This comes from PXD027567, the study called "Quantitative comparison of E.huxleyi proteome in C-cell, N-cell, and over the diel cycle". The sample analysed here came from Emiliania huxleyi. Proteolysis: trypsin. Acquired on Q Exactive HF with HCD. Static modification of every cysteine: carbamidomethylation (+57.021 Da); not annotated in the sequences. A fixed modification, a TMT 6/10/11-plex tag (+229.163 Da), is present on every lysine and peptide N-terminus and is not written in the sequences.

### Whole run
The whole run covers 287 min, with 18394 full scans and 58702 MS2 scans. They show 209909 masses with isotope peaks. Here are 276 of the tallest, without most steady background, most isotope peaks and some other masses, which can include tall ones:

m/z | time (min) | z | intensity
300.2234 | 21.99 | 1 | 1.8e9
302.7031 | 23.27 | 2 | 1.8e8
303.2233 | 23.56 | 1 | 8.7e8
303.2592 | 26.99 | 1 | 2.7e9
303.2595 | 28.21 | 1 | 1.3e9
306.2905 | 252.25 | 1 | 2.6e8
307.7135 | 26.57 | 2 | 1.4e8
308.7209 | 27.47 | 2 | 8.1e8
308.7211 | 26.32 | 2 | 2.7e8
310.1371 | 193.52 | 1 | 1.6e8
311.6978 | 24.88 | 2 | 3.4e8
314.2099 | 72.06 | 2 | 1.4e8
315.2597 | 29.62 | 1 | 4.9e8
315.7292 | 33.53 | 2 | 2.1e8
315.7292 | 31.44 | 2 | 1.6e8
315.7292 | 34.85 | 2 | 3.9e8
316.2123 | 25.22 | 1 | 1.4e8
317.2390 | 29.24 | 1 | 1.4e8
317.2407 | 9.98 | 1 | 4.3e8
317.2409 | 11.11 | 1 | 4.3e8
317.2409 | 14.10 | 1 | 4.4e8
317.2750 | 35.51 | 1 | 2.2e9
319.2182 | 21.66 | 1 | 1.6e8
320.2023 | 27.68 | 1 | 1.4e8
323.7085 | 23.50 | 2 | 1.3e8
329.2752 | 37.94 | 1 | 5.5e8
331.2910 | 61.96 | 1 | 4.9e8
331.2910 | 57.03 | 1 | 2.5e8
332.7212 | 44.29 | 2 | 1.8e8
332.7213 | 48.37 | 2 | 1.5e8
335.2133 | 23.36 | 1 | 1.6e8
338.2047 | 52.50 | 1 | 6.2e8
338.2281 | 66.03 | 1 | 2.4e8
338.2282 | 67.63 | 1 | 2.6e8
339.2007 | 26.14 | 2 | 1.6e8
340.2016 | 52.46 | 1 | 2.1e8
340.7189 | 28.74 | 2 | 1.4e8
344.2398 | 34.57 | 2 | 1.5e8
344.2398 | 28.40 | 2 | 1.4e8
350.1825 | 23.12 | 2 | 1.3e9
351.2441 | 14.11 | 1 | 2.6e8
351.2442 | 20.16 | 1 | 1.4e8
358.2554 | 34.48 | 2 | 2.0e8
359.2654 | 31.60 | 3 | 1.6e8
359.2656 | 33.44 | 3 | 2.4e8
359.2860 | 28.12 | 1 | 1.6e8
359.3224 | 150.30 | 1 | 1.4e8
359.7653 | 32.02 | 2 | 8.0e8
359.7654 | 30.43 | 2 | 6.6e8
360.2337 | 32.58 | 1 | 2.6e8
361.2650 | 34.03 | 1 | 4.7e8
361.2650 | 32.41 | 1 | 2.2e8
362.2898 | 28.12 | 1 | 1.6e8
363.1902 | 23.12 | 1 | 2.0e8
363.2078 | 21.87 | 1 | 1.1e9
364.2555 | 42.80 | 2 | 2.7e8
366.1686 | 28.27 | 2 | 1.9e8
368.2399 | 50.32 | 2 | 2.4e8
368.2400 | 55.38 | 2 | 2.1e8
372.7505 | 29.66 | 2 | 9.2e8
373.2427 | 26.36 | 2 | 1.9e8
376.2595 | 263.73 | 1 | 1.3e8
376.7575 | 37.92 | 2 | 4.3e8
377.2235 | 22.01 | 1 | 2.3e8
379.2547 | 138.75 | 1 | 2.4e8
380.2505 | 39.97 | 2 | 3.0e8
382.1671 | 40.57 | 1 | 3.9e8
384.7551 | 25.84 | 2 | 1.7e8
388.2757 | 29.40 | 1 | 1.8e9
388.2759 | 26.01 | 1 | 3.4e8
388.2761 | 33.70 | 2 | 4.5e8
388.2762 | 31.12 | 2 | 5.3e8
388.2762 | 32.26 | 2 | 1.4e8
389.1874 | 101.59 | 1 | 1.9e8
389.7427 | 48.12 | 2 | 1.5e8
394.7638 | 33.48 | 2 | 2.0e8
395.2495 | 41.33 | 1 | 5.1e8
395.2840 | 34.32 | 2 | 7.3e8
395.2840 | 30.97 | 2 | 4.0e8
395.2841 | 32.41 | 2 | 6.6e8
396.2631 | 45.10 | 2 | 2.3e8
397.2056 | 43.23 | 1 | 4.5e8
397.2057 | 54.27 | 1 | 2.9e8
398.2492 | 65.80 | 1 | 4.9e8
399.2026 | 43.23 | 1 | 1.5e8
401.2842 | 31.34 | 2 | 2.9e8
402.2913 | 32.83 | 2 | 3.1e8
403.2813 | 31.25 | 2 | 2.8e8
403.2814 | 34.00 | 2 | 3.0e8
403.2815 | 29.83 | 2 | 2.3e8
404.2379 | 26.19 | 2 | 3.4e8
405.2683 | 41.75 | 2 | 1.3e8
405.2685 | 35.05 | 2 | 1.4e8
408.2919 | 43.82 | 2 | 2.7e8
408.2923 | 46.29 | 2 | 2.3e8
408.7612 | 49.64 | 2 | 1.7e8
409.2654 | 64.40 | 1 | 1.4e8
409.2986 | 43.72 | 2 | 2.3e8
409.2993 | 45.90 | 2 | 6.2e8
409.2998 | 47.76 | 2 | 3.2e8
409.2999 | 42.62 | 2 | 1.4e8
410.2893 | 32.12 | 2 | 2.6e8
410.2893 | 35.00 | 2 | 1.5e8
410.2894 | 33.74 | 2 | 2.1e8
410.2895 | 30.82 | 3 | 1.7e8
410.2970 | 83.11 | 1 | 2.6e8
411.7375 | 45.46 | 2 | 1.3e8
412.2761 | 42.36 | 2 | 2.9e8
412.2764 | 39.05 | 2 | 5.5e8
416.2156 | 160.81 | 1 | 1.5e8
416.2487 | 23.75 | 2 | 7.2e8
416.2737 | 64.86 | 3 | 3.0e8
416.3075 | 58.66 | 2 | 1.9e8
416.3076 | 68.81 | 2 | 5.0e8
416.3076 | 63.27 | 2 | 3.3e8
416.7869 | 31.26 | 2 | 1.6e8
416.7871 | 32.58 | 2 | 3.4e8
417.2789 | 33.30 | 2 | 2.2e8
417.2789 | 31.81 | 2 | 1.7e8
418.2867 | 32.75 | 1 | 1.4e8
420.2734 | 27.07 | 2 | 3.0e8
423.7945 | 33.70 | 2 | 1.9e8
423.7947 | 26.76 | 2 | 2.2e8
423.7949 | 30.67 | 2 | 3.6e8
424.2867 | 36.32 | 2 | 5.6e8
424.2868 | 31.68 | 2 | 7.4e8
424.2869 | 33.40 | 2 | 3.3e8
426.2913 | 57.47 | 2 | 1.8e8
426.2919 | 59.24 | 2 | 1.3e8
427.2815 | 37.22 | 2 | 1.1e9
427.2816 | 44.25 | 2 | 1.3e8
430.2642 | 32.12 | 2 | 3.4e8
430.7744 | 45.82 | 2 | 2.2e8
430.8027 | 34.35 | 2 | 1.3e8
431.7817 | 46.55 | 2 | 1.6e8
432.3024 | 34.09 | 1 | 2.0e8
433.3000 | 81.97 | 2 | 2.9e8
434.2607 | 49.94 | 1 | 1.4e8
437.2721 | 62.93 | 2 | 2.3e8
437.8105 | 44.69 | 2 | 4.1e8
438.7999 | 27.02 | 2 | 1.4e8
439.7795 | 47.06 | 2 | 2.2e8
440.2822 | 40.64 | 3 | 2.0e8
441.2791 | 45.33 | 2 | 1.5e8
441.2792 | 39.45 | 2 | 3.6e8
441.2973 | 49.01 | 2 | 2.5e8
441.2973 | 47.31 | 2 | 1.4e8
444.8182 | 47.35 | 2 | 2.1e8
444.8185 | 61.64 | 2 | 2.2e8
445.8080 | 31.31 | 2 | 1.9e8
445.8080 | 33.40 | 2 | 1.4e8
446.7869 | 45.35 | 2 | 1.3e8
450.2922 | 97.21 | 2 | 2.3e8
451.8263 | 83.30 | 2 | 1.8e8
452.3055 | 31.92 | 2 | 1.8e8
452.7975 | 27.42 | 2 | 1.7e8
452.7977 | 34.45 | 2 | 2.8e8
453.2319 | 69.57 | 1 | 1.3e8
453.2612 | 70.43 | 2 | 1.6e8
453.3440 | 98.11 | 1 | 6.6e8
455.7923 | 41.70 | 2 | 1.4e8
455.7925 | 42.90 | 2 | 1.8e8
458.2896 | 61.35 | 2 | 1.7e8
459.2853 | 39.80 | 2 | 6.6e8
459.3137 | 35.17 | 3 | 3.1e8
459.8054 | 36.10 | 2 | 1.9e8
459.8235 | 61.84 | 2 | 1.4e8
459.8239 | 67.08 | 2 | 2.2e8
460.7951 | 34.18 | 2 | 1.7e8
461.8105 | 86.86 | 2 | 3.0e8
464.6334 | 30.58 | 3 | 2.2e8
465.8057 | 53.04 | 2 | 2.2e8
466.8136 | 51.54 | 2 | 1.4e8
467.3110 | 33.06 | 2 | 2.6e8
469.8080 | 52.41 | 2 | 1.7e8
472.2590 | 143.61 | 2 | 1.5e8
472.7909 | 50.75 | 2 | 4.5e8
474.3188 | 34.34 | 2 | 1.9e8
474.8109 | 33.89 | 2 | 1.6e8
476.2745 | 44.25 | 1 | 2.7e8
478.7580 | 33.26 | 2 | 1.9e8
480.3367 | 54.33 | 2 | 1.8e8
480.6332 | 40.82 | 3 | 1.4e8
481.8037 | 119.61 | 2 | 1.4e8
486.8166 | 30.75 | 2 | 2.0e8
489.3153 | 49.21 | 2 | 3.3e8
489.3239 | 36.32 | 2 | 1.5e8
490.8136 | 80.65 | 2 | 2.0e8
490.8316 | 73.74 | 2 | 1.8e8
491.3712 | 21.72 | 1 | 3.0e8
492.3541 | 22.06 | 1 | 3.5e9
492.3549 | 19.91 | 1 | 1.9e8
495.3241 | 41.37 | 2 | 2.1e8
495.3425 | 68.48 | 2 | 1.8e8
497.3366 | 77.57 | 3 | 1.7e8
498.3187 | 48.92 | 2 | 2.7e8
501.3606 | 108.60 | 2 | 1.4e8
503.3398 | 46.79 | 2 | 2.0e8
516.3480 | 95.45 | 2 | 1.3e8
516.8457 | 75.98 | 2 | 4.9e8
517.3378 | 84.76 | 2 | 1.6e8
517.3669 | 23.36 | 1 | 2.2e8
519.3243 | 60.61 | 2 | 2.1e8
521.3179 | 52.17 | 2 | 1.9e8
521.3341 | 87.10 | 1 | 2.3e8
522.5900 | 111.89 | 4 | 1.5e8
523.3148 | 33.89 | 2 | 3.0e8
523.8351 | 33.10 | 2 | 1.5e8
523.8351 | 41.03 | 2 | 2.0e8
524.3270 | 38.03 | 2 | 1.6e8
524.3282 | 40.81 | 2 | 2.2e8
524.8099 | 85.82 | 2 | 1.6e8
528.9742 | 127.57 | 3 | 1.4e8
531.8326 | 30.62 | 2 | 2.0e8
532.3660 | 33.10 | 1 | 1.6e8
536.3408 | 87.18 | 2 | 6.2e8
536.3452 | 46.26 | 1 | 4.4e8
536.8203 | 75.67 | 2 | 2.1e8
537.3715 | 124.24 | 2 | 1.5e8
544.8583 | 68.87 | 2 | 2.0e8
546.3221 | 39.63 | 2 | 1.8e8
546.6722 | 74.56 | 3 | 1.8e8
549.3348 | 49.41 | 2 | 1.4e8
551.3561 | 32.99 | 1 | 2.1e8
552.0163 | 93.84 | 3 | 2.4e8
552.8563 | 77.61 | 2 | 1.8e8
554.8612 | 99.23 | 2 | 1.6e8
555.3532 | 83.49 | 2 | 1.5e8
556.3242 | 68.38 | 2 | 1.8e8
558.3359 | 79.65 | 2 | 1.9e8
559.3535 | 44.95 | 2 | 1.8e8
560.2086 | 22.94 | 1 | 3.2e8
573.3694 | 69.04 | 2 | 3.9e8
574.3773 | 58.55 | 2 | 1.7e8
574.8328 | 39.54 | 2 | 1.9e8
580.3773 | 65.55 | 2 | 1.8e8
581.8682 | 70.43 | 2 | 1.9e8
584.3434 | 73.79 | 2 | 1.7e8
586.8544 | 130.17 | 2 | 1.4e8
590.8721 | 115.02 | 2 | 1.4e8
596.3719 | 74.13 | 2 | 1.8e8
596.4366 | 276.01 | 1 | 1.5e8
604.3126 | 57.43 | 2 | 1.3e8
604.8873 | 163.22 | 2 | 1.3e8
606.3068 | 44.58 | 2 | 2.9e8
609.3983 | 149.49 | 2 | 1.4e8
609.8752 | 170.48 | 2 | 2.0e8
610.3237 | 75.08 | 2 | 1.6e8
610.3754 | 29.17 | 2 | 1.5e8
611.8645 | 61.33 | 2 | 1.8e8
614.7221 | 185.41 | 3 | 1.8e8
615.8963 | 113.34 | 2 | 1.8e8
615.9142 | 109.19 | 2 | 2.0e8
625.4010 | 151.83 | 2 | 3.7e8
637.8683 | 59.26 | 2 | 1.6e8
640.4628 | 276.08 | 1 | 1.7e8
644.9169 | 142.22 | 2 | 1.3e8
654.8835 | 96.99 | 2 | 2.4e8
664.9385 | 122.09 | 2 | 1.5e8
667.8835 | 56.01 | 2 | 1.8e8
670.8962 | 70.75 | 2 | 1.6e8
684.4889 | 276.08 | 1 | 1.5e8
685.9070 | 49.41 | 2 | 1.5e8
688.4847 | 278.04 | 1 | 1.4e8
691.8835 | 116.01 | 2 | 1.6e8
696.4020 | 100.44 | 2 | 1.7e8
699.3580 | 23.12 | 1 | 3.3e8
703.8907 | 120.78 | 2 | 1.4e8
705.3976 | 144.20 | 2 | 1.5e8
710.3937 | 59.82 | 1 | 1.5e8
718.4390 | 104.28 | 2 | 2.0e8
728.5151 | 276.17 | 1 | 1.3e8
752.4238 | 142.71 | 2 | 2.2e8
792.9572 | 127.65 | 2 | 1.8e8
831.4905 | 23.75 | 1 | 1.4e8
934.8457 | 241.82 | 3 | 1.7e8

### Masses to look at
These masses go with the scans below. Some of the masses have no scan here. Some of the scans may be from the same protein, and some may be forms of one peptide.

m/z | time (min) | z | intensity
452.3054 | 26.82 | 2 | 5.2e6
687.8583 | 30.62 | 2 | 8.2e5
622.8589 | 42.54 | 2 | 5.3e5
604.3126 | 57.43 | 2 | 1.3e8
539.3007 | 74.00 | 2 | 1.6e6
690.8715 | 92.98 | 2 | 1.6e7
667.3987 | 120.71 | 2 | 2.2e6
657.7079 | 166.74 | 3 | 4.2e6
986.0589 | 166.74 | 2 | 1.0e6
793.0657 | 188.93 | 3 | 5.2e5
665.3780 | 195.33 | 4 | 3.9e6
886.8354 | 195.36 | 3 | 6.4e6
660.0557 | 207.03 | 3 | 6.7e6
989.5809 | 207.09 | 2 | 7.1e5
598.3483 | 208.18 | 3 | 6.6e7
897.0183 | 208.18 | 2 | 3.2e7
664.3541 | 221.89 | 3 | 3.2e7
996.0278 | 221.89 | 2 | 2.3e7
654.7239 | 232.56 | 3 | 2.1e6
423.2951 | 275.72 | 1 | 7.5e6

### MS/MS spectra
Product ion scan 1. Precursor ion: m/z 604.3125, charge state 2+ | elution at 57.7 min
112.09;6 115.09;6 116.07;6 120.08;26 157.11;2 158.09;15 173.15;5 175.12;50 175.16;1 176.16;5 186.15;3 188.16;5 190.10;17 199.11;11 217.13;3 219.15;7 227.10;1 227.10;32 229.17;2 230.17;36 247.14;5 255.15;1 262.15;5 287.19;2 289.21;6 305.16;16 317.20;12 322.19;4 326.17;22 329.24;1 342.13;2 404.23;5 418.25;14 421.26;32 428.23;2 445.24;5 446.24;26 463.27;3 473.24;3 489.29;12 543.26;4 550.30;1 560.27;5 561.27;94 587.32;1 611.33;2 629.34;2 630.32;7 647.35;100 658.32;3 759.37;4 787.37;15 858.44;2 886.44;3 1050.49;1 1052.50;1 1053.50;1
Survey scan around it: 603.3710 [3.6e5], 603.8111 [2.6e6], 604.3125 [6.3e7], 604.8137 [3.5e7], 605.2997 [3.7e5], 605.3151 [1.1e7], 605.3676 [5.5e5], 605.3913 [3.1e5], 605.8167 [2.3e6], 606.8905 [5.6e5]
What each peak is: 112.09 -> Imm-R-NH3 | 120.08 -> Imm-F | 157.11 -> y1-H2O | 158.09 -> y1-NH3 | 175.12 -> y1 | 199.11 -> int. PE-CO | 219.15 -> int. VF-CO | 227.10 -> int. PE | 230.17 -> cleaved tag | 247.14 -> int. VF | 289.21 -> a1 | 305.16 -> y2-NH3 | 317.20 -> b1 | 322.19 -> y2 | 326.17 -> int. PEV | 342.13 -> int. EDP | 404.23 -> y3-NH3 | 418.25 -> a2 | 421.26 -> y3 | 428.23 -> b2-H2O | 446.24 -> b2 | 473.24 -> int. PEVF | 543.26 -> b3-H2O | 550.30 -> y4 | 561.27 -> b3 | 629.34 -> y5-H2O | 630.32 -> y5-NH3 | 647.35 -> y5 | 658.32 -> b4 | 759.37 -> a5 | 787.37 -> b5 | 858.44 -> a6 | 886.44 -> b6
Peptide candidates:
* SEDPEVFR (confidence 0.99)

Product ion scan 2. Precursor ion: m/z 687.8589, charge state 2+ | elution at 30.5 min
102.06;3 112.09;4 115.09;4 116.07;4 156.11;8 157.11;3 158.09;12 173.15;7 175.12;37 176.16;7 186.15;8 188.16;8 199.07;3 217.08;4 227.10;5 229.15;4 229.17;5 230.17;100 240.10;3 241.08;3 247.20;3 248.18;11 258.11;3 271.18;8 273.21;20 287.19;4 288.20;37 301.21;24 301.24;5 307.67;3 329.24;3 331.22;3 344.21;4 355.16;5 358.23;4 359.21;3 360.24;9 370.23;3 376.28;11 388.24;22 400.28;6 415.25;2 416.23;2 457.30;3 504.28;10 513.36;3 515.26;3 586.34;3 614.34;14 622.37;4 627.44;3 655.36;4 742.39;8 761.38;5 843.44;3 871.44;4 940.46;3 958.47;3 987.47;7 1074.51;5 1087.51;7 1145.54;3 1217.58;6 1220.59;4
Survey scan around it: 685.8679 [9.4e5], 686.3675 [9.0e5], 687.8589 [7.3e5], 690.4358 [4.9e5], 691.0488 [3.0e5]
What each peak is: 102.06 -> Imm-E | 112.09 -> Imm-R-NH3 | 157.11 -> y1-H2O | 158.09 -> y1-NH3 | 175.12 -> y1 | 199.07 -> int. ES-H2O | 217.08 -> int. ES | 227.10 -> int. PE | 230.17 -> cleaved tag | 240.10 -> int. EQ-H2O | 258.11 -> int. EQ | 271.18 -> y2-NH3 | 273.21 -> a1 | 288.20 -> y2 | 301.21 -> b1 | 355.16 -> int. PEQ | 360.24 -> a2 | 370.23 -> b2-H2O | 388.24 -> b2 | 457.30 -> a3 | 504.28 -> y4 | 586.34 -> a4 | 614.34 -> b4 | 742.39 -> b5 | 761.38 -> y6 | 843.44 -> a6 | 871.44 -> b6 | 940.46 -> b7-H2O | 958.47 -> b7 | 987.47 -> y8 | 1074.51 -> y9 | 1087.51 -> b8
Peptide candidates:
* ASPEQESELR (confidence 0.99)

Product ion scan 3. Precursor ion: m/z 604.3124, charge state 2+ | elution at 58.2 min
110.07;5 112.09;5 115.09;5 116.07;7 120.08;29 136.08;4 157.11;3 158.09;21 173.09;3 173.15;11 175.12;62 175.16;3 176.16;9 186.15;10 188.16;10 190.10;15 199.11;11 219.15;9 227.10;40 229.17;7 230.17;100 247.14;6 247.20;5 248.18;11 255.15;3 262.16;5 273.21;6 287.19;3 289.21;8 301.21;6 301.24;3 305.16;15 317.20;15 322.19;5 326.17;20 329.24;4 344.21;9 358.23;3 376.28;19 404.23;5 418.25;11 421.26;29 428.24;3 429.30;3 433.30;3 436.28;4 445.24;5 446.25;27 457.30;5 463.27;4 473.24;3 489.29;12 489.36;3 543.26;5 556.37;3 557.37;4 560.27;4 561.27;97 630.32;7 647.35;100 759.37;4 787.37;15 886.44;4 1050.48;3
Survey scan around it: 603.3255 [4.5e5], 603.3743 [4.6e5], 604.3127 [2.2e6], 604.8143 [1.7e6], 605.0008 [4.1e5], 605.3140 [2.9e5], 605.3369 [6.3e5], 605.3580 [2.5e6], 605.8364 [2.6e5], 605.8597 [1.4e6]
The same precursor as scan 1. Shared peaks include scan 1's b2, b3, b5, b6, y1, y2, y3 and y5.
What each peak is: 112.09 -> Imm-R-NH3 | 120.08 -> Imm-F | 157.11 -> y1-H2O | 158.09 -> y1-NH3 | 175.12 -> y1 | 199.11 -> int. PE-CO | 219.15 -> int. VF-CO | 227.10 -> int. PE | 230.17 -> cleaved tag | 247.14 -> int. VF | 289.21 -> a1 | 305.16 -> y2-NH3 | 317.20 -> b1 | 322.19 -> y2 | 326.17 -> int. PEV | 404.23 -> y3-NH3 | 418.25 -> a2 | 421.26 -> y3 | 428.24 -> b2-H2O | 446.25 -> b2 | 473.24 -> int. PEVF | 543.26 -> b3-H2O | 561.27 -> b3 | 630.32 -> y5-NH3 | 647.35 -> y5 | 759.37 -> a5 | 787.37 -> b5 | 886.44 -> b6
Peptide candidates:
* SEDPEVFR (confidence 0.99)

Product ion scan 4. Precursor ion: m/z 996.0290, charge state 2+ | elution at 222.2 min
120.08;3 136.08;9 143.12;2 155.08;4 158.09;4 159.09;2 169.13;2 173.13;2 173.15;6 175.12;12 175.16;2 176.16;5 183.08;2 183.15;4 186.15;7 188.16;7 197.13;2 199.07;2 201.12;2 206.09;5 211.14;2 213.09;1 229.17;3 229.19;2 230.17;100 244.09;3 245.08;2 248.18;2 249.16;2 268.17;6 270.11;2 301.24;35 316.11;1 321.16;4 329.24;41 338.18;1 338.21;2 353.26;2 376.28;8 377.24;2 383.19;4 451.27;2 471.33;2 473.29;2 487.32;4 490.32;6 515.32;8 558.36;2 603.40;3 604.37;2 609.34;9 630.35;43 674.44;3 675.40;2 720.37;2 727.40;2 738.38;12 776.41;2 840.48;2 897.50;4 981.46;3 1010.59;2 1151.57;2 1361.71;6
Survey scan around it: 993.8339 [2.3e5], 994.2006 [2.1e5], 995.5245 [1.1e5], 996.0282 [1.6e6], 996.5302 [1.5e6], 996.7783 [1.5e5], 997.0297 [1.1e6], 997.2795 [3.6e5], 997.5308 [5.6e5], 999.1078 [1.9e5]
What each peak is: 136.08 -> Imm-Y | 158.09 -> y1-NH3 | 159.09 -> Imm-W | 173.13 -> int. SL-CO | 175.12 -> y1 | 183.15 -> int. PL-CO | 201.12 -> int. SL | 211.14 -> int. PL | 213.09 -> int. DP | 230.17 -> cleaved tag | 244.09 -> int. GAD | 245.08 -> int. DE | 268.17 -> int. PLG | 301.24 -> a1 | 316.11 -> int. ADE | 321.16 -> y2-NH3 | 329.24 -> b1 | 338.18 -> y2 | 383.19 -> int. DPLG | 451.27 -> y3 | 487.32 -> a2 | 515.32 -> b2 | 609.34 -> y5 | 630.35 -> b3 | 720.37 -> y6-H2O | 727.40 -> b4 | 738.38 -> y6 | 840.48 -> b5 | 897.50 -> b6 | 981.46 -> y9 | 1010.59 -> b7 | 1151.57 -> y11 | 1361.71 -> y13
Peptide candidates:
* VWDPLGLGADEASLYR (confidence 0.99)

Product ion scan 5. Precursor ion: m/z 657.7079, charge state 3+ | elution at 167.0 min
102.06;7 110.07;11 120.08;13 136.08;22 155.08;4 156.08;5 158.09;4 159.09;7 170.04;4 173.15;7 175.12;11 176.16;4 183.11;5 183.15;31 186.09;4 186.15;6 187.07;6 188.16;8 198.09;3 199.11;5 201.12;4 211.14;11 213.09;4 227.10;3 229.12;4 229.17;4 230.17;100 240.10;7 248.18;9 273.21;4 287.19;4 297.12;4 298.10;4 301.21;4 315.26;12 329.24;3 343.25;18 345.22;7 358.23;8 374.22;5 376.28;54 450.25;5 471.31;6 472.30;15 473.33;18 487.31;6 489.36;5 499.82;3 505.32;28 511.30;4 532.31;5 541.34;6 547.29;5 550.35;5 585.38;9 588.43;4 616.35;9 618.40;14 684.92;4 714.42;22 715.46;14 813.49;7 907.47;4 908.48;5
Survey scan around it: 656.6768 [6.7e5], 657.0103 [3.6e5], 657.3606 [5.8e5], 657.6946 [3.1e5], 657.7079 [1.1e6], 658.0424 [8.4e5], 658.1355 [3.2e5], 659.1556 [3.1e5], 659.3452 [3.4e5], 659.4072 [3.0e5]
What each peak is: 102.06 -> Imm-E | 230.17 -> cleaved tag | 315.26 -> a1 | 343.25 -> b1 | 358.23 -> y4++ | 376.28 -> y1 | 472.30 -> b2 | 487.31 -> y2-H2O | 505.32 -> y2 | 585.38 -> b3 | 618.40 -> y3 | 714.42 -> b4 | 715.46 -> y4 | 813.49 -> b5
Peptide candidates:
* IEIEVEQGEPLEK (confidence 0.99)

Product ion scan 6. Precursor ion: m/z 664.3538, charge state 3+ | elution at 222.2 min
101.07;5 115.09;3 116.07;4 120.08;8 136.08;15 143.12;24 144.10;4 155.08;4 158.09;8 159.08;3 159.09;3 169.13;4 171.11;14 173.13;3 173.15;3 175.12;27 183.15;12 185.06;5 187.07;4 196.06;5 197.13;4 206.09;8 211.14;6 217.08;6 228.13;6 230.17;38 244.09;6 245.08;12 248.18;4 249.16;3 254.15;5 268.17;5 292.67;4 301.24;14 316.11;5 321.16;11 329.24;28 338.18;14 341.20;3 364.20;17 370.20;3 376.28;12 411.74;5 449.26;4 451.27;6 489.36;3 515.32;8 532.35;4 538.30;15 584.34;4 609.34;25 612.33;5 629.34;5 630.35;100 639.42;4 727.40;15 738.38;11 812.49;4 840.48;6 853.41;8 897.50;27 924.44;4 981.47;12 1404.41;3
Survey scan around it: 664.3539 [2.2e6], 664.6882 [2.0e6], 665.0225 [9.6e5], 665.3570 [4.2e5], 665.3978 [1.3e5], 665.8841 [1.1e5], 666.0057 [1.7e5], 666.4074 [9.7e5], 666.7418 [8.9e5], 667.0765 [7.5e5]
Same neutral mass as scan 4, in a different charge state and at about the same time. Shared peaks include scan 4's b5, b6, y1, y2, y3, y5, y6 and y9.
What each peak is: 136.08 -> Imm-Y | 143.12 -> int. LG-CO | 158.09 -> y1-NH3 | 159.08 -> int. AS | 159.09 -> Imm-W | 171.11 -> int. LG | 175.12 -> y1 | 183.15 -> int. PL-CO | 187.07 -> int. AD | 211.14 -> int. PL | 217.08 -> int. DE-CO | 228.13 -> int. GLG | 230.17 -> cleaved tag | 244.09 -> int. GAD | 245.08 -> int. DE | 268.17 -> int. PLG | 301.24 -> a1 | 316.11 -> int. ADE | 321.16 -> y2-NH3 | 329.24 -> b1 | 338.18 -> y2 | 451.27 -> y3 | 515.32 -> b2 | 538.30 -> y4 | 609.34 -> y5 | 612.33 -> b3-H2O | 630.35 -> b3 | 727.40 -> b4 | 738.38 -> y6 | 812.49 -> a5 | 840.48 -> b5 | 853.41 -> y7 | 897.50 -> b6 | 924.44 -> y8 | 981.47 -> y9
Peptide candidates:
* VWDPLGLGADEASLYR (confidence 0.99)

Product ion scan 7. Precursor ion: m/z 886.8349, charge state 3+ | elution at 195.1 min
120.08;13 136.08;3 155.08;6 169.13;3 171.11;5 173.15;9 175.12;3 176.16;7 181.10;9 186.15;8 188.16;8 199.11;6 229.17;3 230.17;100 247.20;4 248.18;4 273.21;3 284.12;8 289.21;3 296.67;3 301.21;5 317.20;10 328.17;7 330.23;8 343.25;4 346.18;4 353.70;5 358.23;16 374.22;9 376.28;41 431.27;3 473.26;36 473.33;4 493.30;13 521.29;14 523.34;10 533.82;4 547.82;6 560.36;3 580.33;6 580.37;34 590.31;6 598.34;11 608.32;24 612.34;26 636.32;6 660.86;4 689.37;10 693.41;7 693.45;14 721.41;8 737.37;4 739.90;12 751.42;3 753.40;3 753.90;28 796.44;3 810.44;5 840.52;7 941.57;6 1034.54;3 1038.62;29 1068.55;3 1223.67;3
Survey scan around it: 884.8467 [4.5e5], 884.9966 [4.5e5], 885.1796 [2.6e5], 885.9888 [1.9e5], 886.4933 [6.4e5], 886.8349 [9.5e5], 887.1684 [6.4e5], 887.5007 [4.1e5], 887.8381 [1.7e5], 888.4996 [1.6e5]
What each peak is: 120.08 -> Imm-F | 136.08 -> Imm-Y | 155.08 -> int. PG | 171.11 -> int. LG | 181.10 -> int. PT-H2O | 199.11 -> int. PT | 230.17 -> cleaved tag | 284.12 -> int. EPG | 328.17 -> int. PTF-H2O | 330.23 -> a1 | 346.18 -> int. PTF | 358.23 -> b1 | 376.28 -> y1 | 473.26 -> b2 | 523.34 -> y2 | 547.82 -> b5++ | 580.37 -> y3 | 608.32 -> a3 | 612.34 -> b6++ | 636.32 -> b3 | 660.86 -> b7++ | 689.37 -> b8++ | 693.45 -> y4 | 737.37 -> b4 | 751.42 -> int. YTKE | 753.90 -> b9++ | 810.44 -> b10++ | 840.52 -> y5 | 941.57 -> y6 | 1038.62 -> y7 | 1223.67 -> b6
Peptide candidates:
* QDYTKEPGEIPTFLGFK at M+1 (confidence 0.99)

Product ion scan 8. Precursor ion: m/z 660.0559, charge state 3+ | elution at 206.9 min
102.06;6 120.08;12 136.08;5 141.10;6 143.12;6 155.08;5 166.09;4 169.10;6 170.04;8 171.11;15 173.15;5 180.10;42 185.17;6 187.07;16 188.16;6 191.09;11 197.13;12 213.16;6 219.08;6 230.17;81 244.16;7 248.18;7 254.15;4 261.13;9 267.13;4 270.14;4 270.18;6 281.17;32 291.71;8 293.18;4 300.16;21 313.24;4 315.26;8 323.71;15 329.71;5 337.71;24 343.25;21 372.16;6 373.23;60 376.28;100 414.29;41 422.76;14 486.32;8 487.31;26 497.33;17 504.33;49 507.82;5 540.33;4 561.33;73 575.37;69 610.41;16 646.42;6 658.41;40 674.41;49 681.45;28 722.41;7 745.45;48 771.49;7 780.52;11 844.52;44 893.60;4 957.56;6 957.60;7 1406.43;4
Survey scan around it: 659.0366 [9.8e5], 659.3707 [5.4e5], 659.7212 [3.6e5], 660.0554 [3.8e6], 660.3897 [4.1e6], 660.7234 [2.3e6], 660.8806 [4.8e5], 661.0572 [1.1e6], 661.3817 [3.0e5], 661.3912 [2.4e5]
What each peak is: 102.06 -> Imm-E | 143.12 -> int. AV-CO | 171.11 -> int. AV | 185.17 -> int. VL-CO | 187.07 -> int. GE | 191.09 -> int. AM[+15.9949]-CO | 213.16 -> int. VL | 219.08 -> int. AM[+15.9949] | 230.17 -> cleaved tag | 244.16 -> y2-NH3++ | 261.13 -> int. M[+15.9949]I | 270.18 -> int. VLG | 300.16 -> int. LGE | 315.26 -> a1 | 343.25 -> b1 | 376.28 -> y1 | 414.29 -> b2 | 486.32 -> y2-H2O | 487.31 -> y2-NH3 | 497.33 -> b3-CH4SO | 504.33 -> y2 | 561.33 -> b3 | 575.37 -> y3 | 610.41 -> b4-CH4SO | 646.42 -> a4 | 658.41 -> y4-CH4SO | 674.41 -> b4 | 681.45 -> b5-CH4SO | 722.41 -> y4 | 745.45 -> b5 | 771.49 -> y5-CH4SO | 780.52 -> b6-CH4SO | 844.52 -> b6 | 893.60 -> b7-CH4SO | 957.56 -> y7-CH4SO | 957.60 -> b7
Peptide candidates:
* LAM[+15.9949]IAVLGELM[+15.9949]AQK (confidence 0.99)

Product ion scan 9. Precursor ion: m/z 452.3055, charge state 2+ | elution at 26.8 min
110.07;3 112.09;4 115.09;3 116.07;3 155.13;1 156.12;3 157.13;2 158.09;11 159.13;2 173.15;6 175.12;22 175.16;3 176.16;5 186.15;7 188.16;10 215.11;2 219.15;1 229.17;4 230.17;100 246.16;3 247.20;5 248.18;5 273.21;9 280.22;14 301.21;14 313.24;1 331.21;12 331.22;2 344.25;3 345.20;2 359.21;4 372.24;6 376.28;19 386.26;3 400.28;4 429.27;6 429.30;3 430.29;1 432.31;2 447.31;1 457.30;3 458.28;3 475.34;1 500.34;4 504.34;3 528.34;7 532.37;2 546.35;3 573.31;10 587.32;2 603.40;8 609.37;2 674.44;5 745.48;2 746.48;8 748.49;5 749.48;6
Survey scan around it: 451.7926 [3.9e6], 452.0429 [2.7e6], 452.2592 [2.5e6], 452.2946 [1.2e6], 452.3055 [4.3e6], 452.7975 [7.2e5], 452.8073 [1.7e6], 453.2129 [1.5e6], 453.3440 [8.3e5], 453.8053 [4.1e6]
What each peak is: none made
Peptide candidates: unknown

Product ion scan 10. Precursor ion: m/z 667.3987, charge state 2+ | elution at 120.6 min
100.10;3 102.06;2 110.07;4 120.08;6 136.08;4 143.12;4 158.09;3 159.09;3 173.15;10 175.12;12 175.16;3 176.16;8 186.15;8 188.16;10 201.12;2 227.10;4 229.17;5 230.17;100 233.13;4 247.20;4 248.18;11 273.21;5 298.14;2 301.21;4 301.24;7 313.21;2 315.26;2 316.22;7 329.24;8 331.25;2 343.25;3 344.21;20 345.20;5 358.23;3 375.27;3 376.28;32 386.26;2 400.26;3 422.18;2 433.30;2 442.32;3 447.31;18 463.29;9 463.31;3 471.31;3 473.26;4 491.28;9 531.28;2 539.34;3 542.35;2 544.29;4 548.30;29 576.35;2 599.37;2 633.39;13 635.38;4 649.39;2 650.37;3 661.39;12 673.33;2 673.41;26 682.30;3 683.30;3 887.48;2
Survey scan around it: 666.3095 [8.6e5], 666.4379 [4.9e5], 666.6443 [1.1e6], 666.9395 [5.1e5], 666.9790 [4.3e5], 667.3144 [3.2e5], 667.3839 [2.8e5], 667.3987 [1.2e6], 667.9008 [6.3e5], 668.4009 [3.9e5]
What each peak is: 102.06 -> Imm-E | 120.08 -> Imm-F | 230.17 -> cleaved tag | 298.14 -> int. PEA | 316.22 -> a1 | 344.21 -> b1 | 376.28 -> y1 | 447.31 -> y2 | 463.29 -> a2 | 491.28 -> b2 | 531.28 -> b3-NH3 | 548.30 -> b3 | 576.35 -> y3 | 633.39 -> a4 | 661.39 -> b4 | 673.41 -> y4 | 887.48 -> b6
Peptide candidates:
* NFGLPEAK (confidence 0.99)

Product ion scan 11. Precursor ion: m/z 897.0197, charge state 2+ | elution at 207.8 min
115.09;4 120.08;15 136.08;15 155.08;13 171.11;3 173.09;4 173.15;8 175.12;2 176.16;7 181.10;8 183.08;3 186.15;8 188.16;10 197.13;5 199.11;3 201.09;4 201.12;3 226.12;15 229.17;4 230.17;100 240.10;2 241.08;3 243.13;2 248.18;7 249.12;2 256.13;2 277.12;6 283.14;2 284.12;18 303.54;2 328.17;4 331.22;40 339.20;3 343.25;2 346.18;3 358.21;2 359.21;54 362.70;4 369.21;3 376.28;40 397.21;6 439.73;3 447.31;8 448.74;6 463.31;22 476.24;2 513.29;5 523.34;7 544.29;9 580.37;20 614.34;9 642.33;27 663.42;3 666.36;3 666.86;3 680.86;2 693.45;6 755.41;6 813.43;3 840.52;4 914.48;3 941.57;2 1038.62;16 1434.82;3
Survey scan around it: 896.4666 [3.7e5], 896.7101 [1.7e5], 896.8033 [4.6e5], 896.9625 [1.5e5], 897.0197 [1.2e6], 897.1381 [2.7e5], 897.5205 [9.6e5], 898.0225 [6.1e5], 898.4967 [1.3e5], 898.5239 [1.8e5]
What each peak is: 120.08 -> Imm-F | 230.17 -> cleaved tag | 284.12 -> int. PGE | 328.17 -> int. PTF-H2O | 331.22 -> a1 | 346.18 -> int. PTF | 359.21 -> b1 | 376.28 -> y1 | 397.21 -> int. PGEI | 513.29 -> b3 | 523.34 -> y2 | 580.37 -> y3 | 614.34 -> a4 | 642.33 -> b4 | 693.45 -> y4 | 755.41 -> b5 | 840.52 -> y5 | 941.57 -> y6 | 1038.62 -> y7 | 1434.82 -> y11
Peptide candidates:
* EPGEIPTFLGFK (confidence 0.99)

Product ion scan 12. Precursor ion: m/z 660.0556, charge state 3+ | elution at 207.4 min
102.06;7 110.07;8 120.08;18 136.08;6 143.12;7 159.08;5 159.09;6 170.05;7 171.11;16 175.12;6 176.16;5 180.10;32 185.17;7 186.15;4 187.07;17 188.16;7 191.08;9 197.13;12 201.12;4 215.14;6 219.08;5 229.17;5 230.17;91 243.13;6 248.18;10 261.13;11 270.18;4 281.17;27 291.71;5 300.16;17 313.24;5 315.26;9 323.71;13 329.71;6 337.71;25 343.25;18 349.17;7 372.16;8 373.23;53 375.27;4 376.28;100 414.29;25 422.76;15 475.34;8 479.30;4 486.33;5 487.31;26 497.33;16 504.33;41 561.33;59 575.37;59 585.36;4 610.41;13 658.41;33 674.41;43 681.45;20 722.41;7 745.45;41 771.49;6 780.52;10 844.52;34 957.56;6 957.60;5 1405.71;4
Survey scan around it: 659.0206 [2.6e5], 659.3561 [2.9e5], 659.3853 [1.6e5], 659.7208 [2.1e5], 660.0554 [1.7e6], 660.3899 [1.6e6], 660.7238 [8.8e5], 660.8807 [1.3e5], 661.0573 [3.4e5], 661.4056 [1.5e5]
Same precursor as scan 8. Shared peaks include that scan's b4, b5, b6, b7, y1, y2, y3 and y4.
What each peak is: 102.06 -> Imm-E | 143.12 -> int. AV-CO | 159.08 -> int. GE-CO | 171.11 -> int. AV | 187.07 -> int. GE | 191.08 -> int. AM[+15.9949]-CO | 215.14 -> int. EL-CO | 219.08 -> int. AM[+15.9949] | 230.17 -> cleaved tag | 243.13 -> int. EL | 261.13 -> int. M[+15.9949]I | 270.18 -> int. VLG | 300.16 -> int. LGE | 315.26 -> a1 | 343.25 -> b1 | 376.28 -> y1 | 414.29 -> b2 | 486.33 -> y2-H2O | 487.31 -> y2-NH3 | 497.33 -> b3-CH4SO | 504.33 -> y2 | 561.33 -> b3 | 575.37 -> y3 | 610.41 -> b4-CH4SO | 658.41 -> y4-CH4SO | 674.41 -> b4 | 681.45 -> b5-CH4SO | 722.41 -> y4 | 745.45 -> b5 | 771.49 -> y5-CH4SO | 780.52 -> b6-CH4SO | 844.52 -> b6 | 957.56 -> y7-CH4SO | 957.60 -> b7
Peptide candidates:
* LAM[+15.9949]IAVLGELM[+15.9949]AQK (confidence 0.99)

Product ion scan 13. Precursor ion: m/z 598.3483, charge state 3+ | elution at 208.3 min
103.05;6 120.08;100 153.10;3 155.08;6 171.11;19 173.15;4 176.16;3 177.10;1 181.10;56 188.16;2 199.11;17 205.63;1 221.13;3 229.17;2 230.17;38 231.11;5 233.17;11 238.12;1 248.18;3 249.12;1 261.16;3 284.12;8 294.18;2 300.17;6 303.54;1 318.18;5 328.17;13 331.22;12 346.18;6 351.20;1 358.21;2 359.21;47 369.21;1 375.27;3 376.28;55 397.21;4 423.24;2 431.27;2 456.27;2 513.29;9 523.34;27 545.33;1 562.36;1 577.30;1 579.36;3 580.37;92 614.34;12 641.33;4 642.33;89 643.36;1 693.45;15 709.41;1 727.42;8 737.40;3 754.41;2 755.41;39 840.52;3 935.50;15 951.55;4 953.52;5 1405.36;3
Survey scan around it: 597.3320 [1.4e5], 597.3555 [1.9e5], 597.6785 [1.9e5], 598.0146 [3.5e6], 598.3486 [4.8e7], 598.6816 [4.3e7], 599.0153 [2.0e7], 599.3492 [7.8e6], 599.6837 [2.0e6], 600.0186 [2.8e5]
Same neutral mass as scan 11, at another charge and at about the same time. Shared peaks include scan 11's b3, b4, b5, y1, y2, y3, y4 and y5.
What each peak is: 120.08 -> Imm-F | 155.08 -> int. PG | 171.11 -> int. LG | 181.10 -> int. PT-H2O | 199.11 -> int. PT | 221.13 -> int. TF-CO | 230.17 -> cleaved tag | 231.11 -> int. TF-H2O | 233.17 -> int. FL-CO | 249.12 -> int. TF | 261.16 -> int. FL | 284.12 -> int. PGE | 318.18 -> int. FLG | 328.17 -> int. PTF-H2O | 331.22 -> a1 | 346.18 -> int. PTF | 359.21 -> b1 | 376.28 -> y1 | 397.21 -> int. PGEI | 456.27 -> b2 | 513.29 -> b3 | 523.34 -> y2 | 562.36 -> y3-H2O | 580.37 -> y3 | 614.34 -> a4 | 642.33 -> b4 | 693.45 -> y4 | 727.42 -> a5 | 737.40 -> b5-H2O | 755.41 -> b5 | 840.52 -> y5 | 935.50 -> b7-H2O | 953.52 -> b7
Peptide candidates:
* EPGEIPTFLGFK (confidence 0.99)

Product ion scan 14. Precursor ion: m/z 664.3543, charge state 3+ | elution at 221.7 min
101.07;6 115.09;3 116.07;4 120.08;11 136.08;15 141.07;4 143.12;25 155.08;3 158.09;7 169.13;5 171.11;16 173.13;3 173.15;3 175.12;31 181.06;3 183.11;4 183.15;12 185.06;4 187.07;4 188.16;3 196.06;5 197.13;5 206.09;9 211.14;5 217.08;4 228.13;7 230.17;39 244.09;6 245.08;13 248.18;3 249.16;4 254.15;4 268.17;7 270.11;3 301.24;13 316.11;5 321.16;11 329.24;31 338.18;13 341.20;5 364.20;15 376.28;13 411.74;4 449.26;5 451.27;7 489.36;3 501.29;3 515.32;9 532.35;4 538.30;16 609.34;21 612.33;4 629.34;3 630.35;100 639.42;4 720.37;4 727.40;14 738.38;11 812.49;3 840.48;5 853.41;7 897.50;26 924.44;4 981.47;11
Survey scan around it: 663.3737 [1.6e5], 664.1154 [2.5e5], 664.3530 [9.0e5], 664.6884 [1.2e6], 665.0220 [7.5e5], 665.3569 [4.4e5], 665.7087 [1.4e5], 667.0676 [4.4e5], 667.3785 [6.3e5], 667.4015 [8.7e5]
Same precursor as scan 6. Recurring here: that scan's y2, y3, y4, y5, y6, y7, y8 and y9.
What each peak is: 136.08 -> Imm-Y | 143.12 -> int. LG-CO | 158.09 -> y1-NH3 | 171.11 -> int. LG | 175.12 -> y1 | 183.15 -> int. PL-CO | 187.07 -> int. AD | 211.14 -> int. PL | 217.08 -> int. DE-CO | 228.13 -> int. GLG | 230.17 -> cleaved tag | 244.09 -> int. GAD | 245.08 -> int. DE | 268.17 -> int. PLG | 301.24 -> a1 | 316.11 -> int. ADE | 321.16 -> y2-NH3 | 329.24 -> b1 | 338.18 -> y2 | 451.27 -> y3 | 515.32 -> b2 | 538.30 -> y4 | 609.34 -> y5 | 612.33 -> b3-H2O | 630.35 -> b3 | 720.37 -> y6-H2O | 727.40 -> b4 | 738.38 -> y6 | 812.49 -> a5 | 840.48 -> b5 | 853.41 -> y7 | 897.50 -> b6 | 924.44 -> y8 | 981.47 -> y9
Peptide candidates:
* VWDPLGLGADEASLYR (confidence 0.99)

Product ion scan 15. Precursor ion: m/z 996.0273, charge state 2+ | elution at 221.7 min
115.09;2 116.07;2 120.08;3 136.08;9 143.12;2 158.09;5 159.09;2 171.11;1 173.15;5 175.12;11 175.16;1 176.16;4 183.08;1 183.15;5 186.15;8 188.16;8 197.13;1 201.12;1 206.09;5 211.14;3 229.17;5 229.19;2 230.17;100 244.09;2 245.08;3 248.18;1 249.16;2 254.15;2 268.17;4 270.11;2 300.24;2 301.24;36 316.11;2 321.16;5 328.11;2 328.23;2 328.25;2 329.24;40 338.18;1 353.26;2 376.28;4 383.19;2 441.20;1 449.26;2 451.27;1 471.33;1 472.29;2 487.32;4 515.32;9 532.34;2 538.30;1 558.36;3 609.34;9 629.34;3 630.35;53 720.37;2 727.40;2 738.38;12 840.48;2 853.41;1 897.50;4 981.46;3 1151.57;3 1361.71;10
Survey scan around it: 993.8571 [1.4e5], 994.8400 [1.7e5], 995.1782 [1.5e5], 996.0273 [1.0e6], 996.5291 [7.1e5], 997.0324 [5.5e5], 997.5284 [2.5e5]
The same neutral mass as scan 6, at another charge. The peaks in common include scan 6's y1, y2, y3, y4, y5, y6, y7 and y9.
What each peak is: 136.08 -> Imm-Y | 143.12 -> int. LG-CO | 158.09 -> y1-NH3 | 159.09 -> Imm-W | 171.11 -> int. LG | 175.12 -> y1 | 183.15 -> int. PL-CO | 201.12 -> int. SL | 211.14 -> int. PL | 230.17 -> cleaved tag | 244.09 -> int. GAD | 245.08 -> int. DE | 268.17 -> int. PLG | 301.24 -> a1 | 316.11 -> int. ADE | 321.16 -> y2-NH3 | 329.24 -> b1 | 338.18 -> y2 | 383.19 -> int. DPLG | 451.27 -> y3 | 487.32 -> a2 | 515.32 -> b2 | 538.30 -> y4 | 609.34 -> y5 | 630.35 -> b3 | 720.37 -> y6-H2O | 727.40 -> b4 | 738.38 -> y6 | 840.48 -> b5 | 853.41 -> y7 | 897.50 -> b6 | 981.46 -> y9 | 1151.57 -> y11 | 1361.71 -> y13
Peptide candidates:
* VWDPLGLGADEASLYR (confidence 0.99)

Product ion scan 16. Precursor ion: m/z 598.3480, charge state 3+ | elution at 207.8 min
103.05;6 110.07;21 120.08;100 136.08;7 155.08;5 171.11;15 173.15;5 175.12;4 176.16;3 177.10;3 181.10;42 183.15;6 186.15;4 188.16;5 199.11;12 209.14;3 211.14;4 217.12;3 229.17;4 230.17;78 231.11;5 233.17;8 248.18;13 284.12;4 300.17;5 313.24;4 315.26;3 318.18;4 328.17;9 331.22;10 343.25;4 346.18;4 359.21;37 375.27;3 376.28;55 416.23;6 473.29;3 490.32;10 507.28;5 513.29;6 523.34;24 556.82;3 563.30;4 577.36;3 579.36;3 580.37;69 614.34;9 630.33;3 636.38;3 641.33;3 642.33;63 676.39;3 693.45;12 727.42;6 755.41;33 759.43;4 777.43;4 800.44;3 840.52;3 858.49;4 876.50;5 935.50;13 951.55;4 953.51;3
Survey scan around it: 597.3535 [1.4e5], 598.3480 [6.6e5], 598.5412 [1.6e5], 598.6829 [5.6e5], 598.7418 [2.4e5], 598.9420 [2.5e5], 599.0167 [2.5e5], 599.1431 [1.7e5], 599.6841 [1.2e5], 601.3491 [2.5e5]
The same precursor as scan 13. Recurring here: that scan's b4, b5, b7, y1, y2, y3, y4 and y5.
What each peak is: 120.08 -> Imm-F | 155.08 -> int. PG | 171.11 -> int. LG | 181.10 -> int. PT-H2O | 183.15 -> int. IP-CO | 199.11 -> int. PT | 211.14 -> int. IP | 230.17 -> cleaved tag | 284.12 -> int. PGE | 318.18 -> int. FLG | 328.17 -> int. PTF-H2O | 331.22 -> a1 | 346.18 -> int. PTF | 359.21 -> b1 | 376.28 -> y1 | 513.29 -> b3 | 523.34 -> y2 | 580.37 -> y3 | 614.34 -> a4 | 642.33 -> b4 | 693.45 -> y4 | 727.42 -> a5 | 755.41 -> b5 | 840.52 -> y5 | 935.50 -> b7-H2O | 953.51 -> b7
Peptide candidates:
* EPGEIPTFLGFK (confidence 0.99)

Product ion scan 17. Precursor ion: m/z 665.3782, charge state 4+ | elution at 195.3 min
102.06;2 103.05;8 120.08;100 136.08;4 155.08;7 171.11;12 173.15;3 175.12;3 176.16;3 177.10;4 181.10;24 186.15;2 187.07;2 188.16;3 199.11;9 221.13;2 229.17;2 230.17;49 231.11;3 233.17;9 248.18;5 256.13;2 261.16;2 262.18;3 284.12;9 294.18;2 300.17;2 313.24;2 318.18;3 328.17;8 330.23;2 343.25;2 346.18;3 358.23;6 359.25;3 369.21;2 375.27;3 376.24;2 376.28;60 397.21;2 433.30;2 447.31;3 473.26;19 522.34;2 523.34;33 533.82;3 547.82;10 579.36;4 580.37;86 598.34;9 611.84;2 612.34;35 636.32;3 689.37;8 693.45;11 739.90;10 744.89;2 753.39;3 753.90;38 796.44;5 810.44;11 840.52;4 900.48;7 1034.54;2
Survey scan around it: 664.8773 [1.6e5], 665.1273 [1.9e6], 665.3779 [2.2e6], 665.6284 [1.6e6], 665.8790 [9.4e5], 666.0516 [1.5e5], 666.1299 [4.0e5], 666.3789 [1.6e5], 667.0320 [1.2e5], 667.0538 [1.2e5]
What each peak is: 102.06 -> Imm-E | 120.08 -> Imm-F | 136.08 -> Imm-Y | 155.08 -> int. PG | 171.11 -> int. LG | 181.10 -> int. PT-H2O | 187.07 -> int. GE | 199.11 -> int. PT | 230.17 -> cleaved tag | 233.17 -> int. FL-CO | 261.16 -> int. FL | 262.18 -> y2++ | 284.12 -> int. EPG | 318.18 -> int. FLG | 328.17 -> int. PTF-H2O | 330.23 -> a1 | 346.18 -> int. PTF | 358.23 -> b1 | 359.25 -> y1-NH3 | 376.28 -> y1 | 397.21 -> int. PGEI | 473.26 -> b2 | 523.34 -> y2 | 547.82 -> b5++ | 580.37 -> y3 | 612.34 -> b6++ | 636.32 -> b3 | 689.37 -> b8++ | 693.45 -> y4 | 744.89 -> b9-H2O++ | 753.90 -> b9++ | 810.44 -> b10++ | 840.52 -> y5 | 900.48 -> b12-H2O++
Peptide candidates:
* QDYTKEPGEIPTFLGFK at M+1 (confidence 0.99)

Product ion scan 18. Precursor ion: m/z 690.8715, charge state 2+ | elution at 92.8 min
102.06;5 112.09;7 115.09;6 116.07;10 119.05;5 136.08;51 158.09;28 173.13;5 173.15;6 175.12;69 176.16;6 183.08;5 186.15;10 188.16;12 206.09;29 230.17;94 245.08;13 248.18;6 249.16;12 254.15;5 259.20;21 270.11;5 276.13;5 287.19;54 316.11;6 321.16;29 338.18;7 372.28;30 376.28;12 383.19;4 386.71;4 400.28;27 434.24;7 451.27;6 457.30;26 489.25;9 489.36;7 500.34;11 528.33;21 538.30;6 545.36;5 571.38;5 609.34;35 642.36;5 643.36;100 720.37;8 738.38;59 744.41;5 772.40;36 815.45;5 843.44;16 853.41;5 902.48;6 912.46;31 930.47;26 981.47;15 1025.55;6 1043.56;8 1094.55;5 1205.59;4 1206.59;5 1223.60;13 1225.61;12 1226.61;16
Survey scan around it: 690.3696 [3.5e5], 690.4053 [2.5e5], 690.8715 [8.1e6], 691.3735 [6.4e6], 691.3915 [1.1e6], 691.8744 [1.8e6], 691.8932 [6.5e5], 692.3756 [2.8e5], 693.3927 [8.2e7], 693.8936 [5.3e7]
Compared with scan 6, the neutral mass is about 610.31 Da lighter. The peaks in common include that scan's y1, y2, y3, y4, y5, y6, y7 and y9. Moved by the same mass: that scan's b6 to 287.19 (b1 here).
What each peak is: 102.06 -> Imm-E | 112.09 -> Imm-R-NH3 | 136.08 -> Imm-Y | 158.09 -> y1-NH3 | 175.12 -> y1 | 230.17 -> cleaved tag | 245.08 -> int. DE | 259.20 -> a1 | 287.19 -> b1 | 316.11 -> int. ADE | 321.16 -> y2-NH3 | 338.18 -> y2 | 372.28 -> a2 | 400.28 -> b2 | 434.24 -> y3-NH3 | 451.27 -> y3 | 457.30 -> b3 | 500.34 -> a4 | 528.33 -> b4 | 538.30 -> y4 | 609.34 -> y5 | 643.36 -> b5 | 720.37 -> y6-H2O | 738.38 -> y6 | 744.41 -> a6 | 772.40 -> b6 | 815.45 -> a7 | 843.44 -> b7 | 853.41 -> y7 | 902.48 -> a8 | 912.46 -> b8-H2O | 930.47 -> b8 | 981.47 -> y9 | 1025.55 -> b9-H2O | 1043.56 -> b9 | 1094.55 -> y10
Peptide candidates:
* GLGADEASLYR (confidence 0.99)

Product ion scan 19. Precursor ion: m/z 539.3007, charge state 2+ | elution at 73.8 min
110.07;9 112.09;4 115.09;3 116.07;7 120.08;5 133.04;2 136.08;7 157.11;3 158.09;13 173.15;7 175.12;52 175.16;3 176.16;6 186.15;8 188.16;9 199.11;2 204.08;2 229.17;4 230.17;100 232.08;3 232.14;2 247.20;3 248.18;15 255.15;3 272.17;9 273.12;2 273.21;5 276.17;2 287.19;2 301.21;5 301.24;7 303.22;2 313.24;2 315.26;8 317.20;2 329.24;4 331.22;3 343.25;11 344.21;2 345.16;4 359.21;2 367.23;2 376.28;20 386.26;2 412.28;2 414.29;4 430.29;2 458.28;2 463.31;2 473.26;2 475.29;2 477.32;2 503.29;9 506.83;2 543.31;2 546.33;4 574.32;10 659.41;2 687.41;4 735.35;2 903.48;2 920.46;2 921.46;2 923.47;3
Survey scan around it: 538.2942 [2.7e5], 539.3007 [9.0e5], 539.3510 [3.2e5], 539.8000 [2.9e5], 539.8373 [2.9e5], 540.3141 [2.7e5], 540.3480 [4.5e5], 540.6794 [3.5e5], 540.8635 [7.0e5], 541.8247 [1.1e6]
What each peak is: 112.09 -> Imm-R-NH3 | 133.04 -> Imm-C(cam) | 157.11 -> y1-H2O | 158.09 -> y1-NH3 | 175.12 -> y1 | 230.17 -> cleaved tag | 273.12 -> y2-NH3 | 315.26 -> a1 | 343.25 -> b1 | 345.16 -> int. CAL | 475.29 -> a2 | 503.29 -> b2 | 546.33 -> a3 | 574.32 -> b3 | 659.41 -> a4 | 687.41 -> b4 | 735.35 -> y6 | 903.48 -> b6
Peptide candidates:
* LCALTDR (confidence 0.45)

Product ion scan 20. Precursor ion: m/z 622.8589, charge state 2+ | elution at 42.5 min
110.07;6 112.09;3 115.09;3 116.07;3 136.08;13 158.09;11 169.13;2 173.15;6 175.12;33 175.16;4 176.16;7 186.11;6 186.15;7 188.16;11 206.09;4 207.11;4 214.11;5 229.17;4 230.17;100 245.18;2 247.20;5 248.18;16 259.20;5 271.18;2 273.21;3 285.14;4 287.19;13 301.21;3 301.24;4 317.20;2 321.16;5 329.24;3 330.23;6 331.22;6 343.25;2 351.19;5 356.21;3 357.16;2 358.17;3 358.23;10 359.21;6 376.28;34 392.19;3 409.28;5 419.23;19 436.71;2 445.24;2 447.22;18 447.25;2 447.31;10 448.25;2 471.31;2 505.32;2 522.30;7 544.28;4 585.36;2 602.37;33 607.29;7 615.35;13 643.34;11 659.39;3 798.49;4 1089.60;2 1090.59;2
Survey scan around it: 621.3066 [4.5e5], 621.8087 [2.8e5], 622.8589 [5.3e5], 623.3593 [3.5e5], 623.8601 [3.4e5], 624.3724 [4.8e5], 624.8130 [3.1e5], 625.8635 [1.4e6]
What each peak is: 230.17 -> cleaved tag | 259.20 -> a1 | 287.19 -> b1 | 357.16 -> int. CPV | 376.28 -> y1 | 419.23 -> a2 | 447.22 -> b2 | 505.32 -> y2 | 544.28 -> b3 | 602.37 -> y3 | 615.35 -> a4 | 643.34 -> b4 | 798.49 -> y5
Peptide candidates:
* GCPVPEK (confidence 0.99)

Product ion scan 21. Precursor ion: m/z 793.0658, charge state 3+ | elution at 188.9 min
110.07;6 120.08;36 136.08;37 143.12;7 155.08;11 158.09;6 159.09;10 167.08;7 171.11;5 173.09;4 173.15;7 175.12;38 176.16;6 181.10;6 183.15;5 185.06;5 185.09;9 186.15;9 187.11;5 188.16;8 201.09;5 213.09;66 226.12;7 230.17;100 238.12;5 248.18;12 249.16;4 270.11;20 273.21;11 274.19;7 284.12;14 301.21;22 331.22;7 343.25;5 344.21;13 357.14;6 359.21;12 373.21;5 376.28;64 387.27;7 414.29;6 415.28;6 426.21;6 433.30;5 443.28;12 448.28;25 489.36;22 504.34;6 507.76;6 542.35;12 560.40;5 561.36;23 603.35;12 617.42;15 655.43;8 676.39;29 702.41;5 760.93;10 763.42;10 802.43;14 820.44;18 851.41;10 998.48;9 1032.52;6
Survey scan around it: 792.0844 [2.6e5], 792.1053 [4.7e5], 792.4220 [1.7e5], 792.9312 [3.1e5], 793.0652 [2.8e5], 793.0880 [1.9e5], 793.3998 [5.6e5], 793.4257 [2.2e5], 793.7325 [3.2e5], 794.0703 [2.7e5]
What each peak is: 120.08 -> Imm-F | 158.09 -> y1-NH3 | 175.12 -> y1 | 230.17 -> cleaved tag | 270.11 -> int. GPD | 273.21 -> a1 | 274.19 -> y2 | 284.12 -> int. PDA | 301.21 -> b1 | 357.14 -> int. DSGP | 387.27 -> y3 | 448.28 -> b2 | 561.36 -> b3 | 603.35 -> y5 | 676.39 -> b4 | 702.41 -> y6 | 763.42 -> b5 | 802.43 -> b6-H2O | 820.44 -> b6 | 1032.52 -> b8
Peptide candidates:
* AFLDSGPDAVAGDDDVSEIVR (confidence 0.99)

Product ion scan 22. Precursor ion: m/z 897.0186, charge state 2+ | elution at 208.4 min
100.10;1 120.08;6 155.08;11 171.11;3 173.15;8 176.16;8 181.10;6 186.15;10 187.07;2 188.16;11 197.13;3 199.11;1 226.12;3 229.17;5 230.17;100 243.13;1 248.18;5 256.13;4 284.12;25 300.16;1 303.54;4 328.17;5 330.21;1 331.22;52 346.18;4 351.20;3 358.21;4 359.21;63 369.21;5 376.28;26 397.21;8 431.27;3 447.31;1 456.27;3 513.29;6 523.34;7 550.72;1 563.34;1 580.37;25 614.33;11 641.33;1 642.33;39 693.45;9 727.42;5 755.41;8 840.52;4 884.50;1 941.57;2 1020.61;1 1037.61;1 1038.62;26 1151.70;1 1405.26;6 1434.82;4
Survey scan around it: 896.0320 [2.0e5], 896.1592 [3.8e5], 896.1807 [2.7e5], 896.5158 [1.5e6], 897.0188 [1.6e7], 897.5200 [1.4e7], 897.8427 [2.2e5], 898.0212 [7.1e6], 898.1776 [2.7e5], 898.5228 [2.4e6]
Same neutral mass as scan 13, in a different charge state and at about the same time. Shared peaks include scan 13's b3, b4, b5, y1, y2, y3, y4 and y5.
What each peak is: 120.08 -> Imm-F | 155.08 -> int. PG | 171.11 -> int. LG | 181.10 -> int. PT-H2O | 187.07 -> int. GE | 199.11 -> int. PT | 230.17 -> cleaved tag | 243.13 -> int. EI | 284.12 -> int. PGE | 300.16 -> int. GEI | 328.17 -> int. PTF-H2O | 331.22 -> a1 | 346.18 -> int. PTF | 359.21 -> b1 | 376.28 -> y1 | 397.21 -> int. PGEI | 456.27 -> b2 | 513.29 -> b3 | 523.34 -> y2 | 563.34 -> y3-NH3 | 580.37 -> y3 | 614.33 -> a4 | 642.33 -> b4 | 693.45 -> y4 | 727.42 -> a5 | 755.41 -> b5 | 840.52 -> y5 | 941.57 -> y6 | 1020.61 -> y7-H2O | 1038.62 -> y7 | 1151.70 -> y8 | 1434.82 -> y11
Peptide candidates:
* EPGEIPTFLGFK (confidence 0.99)

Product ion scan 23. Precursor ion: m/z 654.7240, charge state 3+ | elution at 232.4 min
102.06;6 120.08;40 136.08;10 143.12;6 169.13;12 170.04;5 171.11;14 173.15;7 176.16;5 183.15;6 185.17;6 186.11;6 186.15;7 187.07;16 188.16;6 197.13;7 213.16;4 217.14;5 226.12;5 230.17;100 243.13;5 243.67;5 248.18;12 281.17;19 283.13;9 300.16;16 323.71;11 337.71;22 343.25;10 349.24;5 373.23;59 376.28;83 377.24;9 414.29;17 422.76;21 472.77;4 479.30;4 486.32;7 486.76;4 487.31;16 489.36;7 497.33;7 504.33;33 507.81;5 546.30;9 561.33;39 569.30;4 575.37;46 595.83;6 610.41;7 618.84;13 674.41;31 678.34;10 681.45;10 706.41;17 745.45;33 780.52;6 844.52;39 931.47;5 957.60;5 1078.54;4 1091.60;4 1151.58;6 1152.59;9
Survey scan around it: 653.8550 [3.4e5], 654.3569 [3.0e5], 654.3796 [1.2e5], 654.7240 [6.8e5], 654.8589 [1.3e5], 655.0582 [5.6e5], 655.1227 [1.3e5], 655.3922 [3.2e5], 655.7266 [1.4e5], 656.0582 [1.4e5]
Relative to scan 12, this peptide measures about 15.99 Da lighter. Shared peaks include that scan's b3, b4, b5, b6, b7, y1, y2 and y3. Moved by the same mass: scan 12's y4 to 706.41.
What each peak is: 102.06 -> Imm-E | 230.17 -> cleaved tag | 300.16 -> int. LGE | 343.25 -> b1 | 376.28 -> y1 | 414.29 -> b2 | 486.32 -> y2-H2O | 487.31 -> y2-NH3 | 497.33 -> b3-CH4SO | 504.33 -> y2 | 561.33 -> b3 | 575.37 -> y3 | 610.41 -> b4-CH4SO | 674.41 -> b4 | 681.45 -> b5-CH4SO | 706.41 -> y4 | 745.45 -> b5 | 780.52 -> b6-CH4SO | 844.52 -> b6 | 957.60 -> b7
Peptide candidates:
* LAM[+15.9949]IAVLGELMAQK (confidence 0.99)

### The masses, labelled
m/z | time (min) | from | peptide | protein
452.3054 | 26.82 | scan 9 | unlabelled | -
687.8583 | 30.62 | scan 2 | ASPEQESELR | Plastid lipid-associated protein/fibrillin conserved domain-containing protein (R1FRA0)
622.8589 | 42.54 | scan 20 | GCPVPEK | Plastid lipid-associated protein/fibrillin conserved domain-containing protein (R1FRA0)
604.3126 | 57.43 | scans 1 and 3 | SEDPEVFR | Light harvesting protein (R1FSK3)
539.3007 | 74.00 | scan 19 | LCALTDR (only a guess) | Plastid lipid-associated protein/fibrillin conserved domain-containing protein (R1FRA0), if the peptide is right
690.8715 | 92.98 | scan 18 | GLGADEASLYR | Light harvesting protein (R1FSK3)
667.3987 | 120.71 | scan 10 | NFGLPEAK | Plastid lipid-associated protein/fibrillin conserved domain-containing protein (R1FRA0)
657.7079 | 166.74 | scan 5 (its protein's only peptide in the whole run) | IEIEVEQGEPLEK | 30S ribosomal protein S21 (A0A7S3X114) (rests on one peptide)
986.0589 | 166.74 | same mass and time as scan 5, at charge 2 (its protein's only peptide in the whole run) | IEIEVEQGEPLEK | 30S ribosomal protein S21 (A0A7S3X114) (rests on one peptide)
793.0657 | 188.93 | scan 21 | AFLDSGPDAVAGDDDVSEIVR | AB hydrolase-1 domain-containing protein (A0A7S3TGW1)
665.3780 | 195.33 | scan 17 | QDYTKEPGEIPTFLGFK at M+1 | Light harvesting protein (R1FSK3)
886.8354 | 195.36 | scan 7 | QDYTKEPGEIPTFLGFK at M+1 | Light harvesting protein (R1FSK3)
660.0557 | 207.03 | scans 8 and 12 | LAM[+15.9949]IAVLGELM[+15.9949]AQK | Light harvesting protein (R1FSK3)
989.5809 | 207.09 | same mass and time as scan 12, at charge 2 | LAM[+15.9949]IAVLGELM[+15.9949]AQK | Light harvesting protein (R1FSK3)
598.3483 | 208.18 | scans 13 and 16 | EPGEIPTFLGFK | Light harvesting protein (R1FSK3)
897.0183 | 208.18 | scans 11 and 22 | EPGEIPTFLGFK | Light harvesting protein (R1FSK3)
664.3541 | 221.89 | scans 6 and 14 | VWDPLGLGADEASLYR | Light harvesting protein (R1FSK3)
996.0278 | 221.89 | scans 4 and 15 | VWDPLGLGADEASLYR | Light harvesting protein (R1FSK3)
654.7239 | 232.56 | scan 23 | LAM[+15.9949]IAVLGELMAQK | Light harvesting protein (R1FSK3)
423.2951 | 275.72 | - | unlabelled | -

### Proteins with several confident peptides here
- Scans 1, 3, 4, 6, 7, 8, 11, 12, 13, 14, 15, 16, 17, 18, 22 and 23: 6 peptides of Light harvesting protein (EMIHUDRAFT_447013, R1FSK3). These scans cover residues 50-65, 142-166 and 178-191 of its 218 residues.
- Scans 2, 10 and 20: 3 peptides of Plastid lipid-associated protein/fibrillin conserved domain-containing protein (EMIHUDRAFT_447420, R1FRA0). These scans cover residues 65-74, 170-176 and 217-224 of its 268 residues. Scan 19 may belong here too.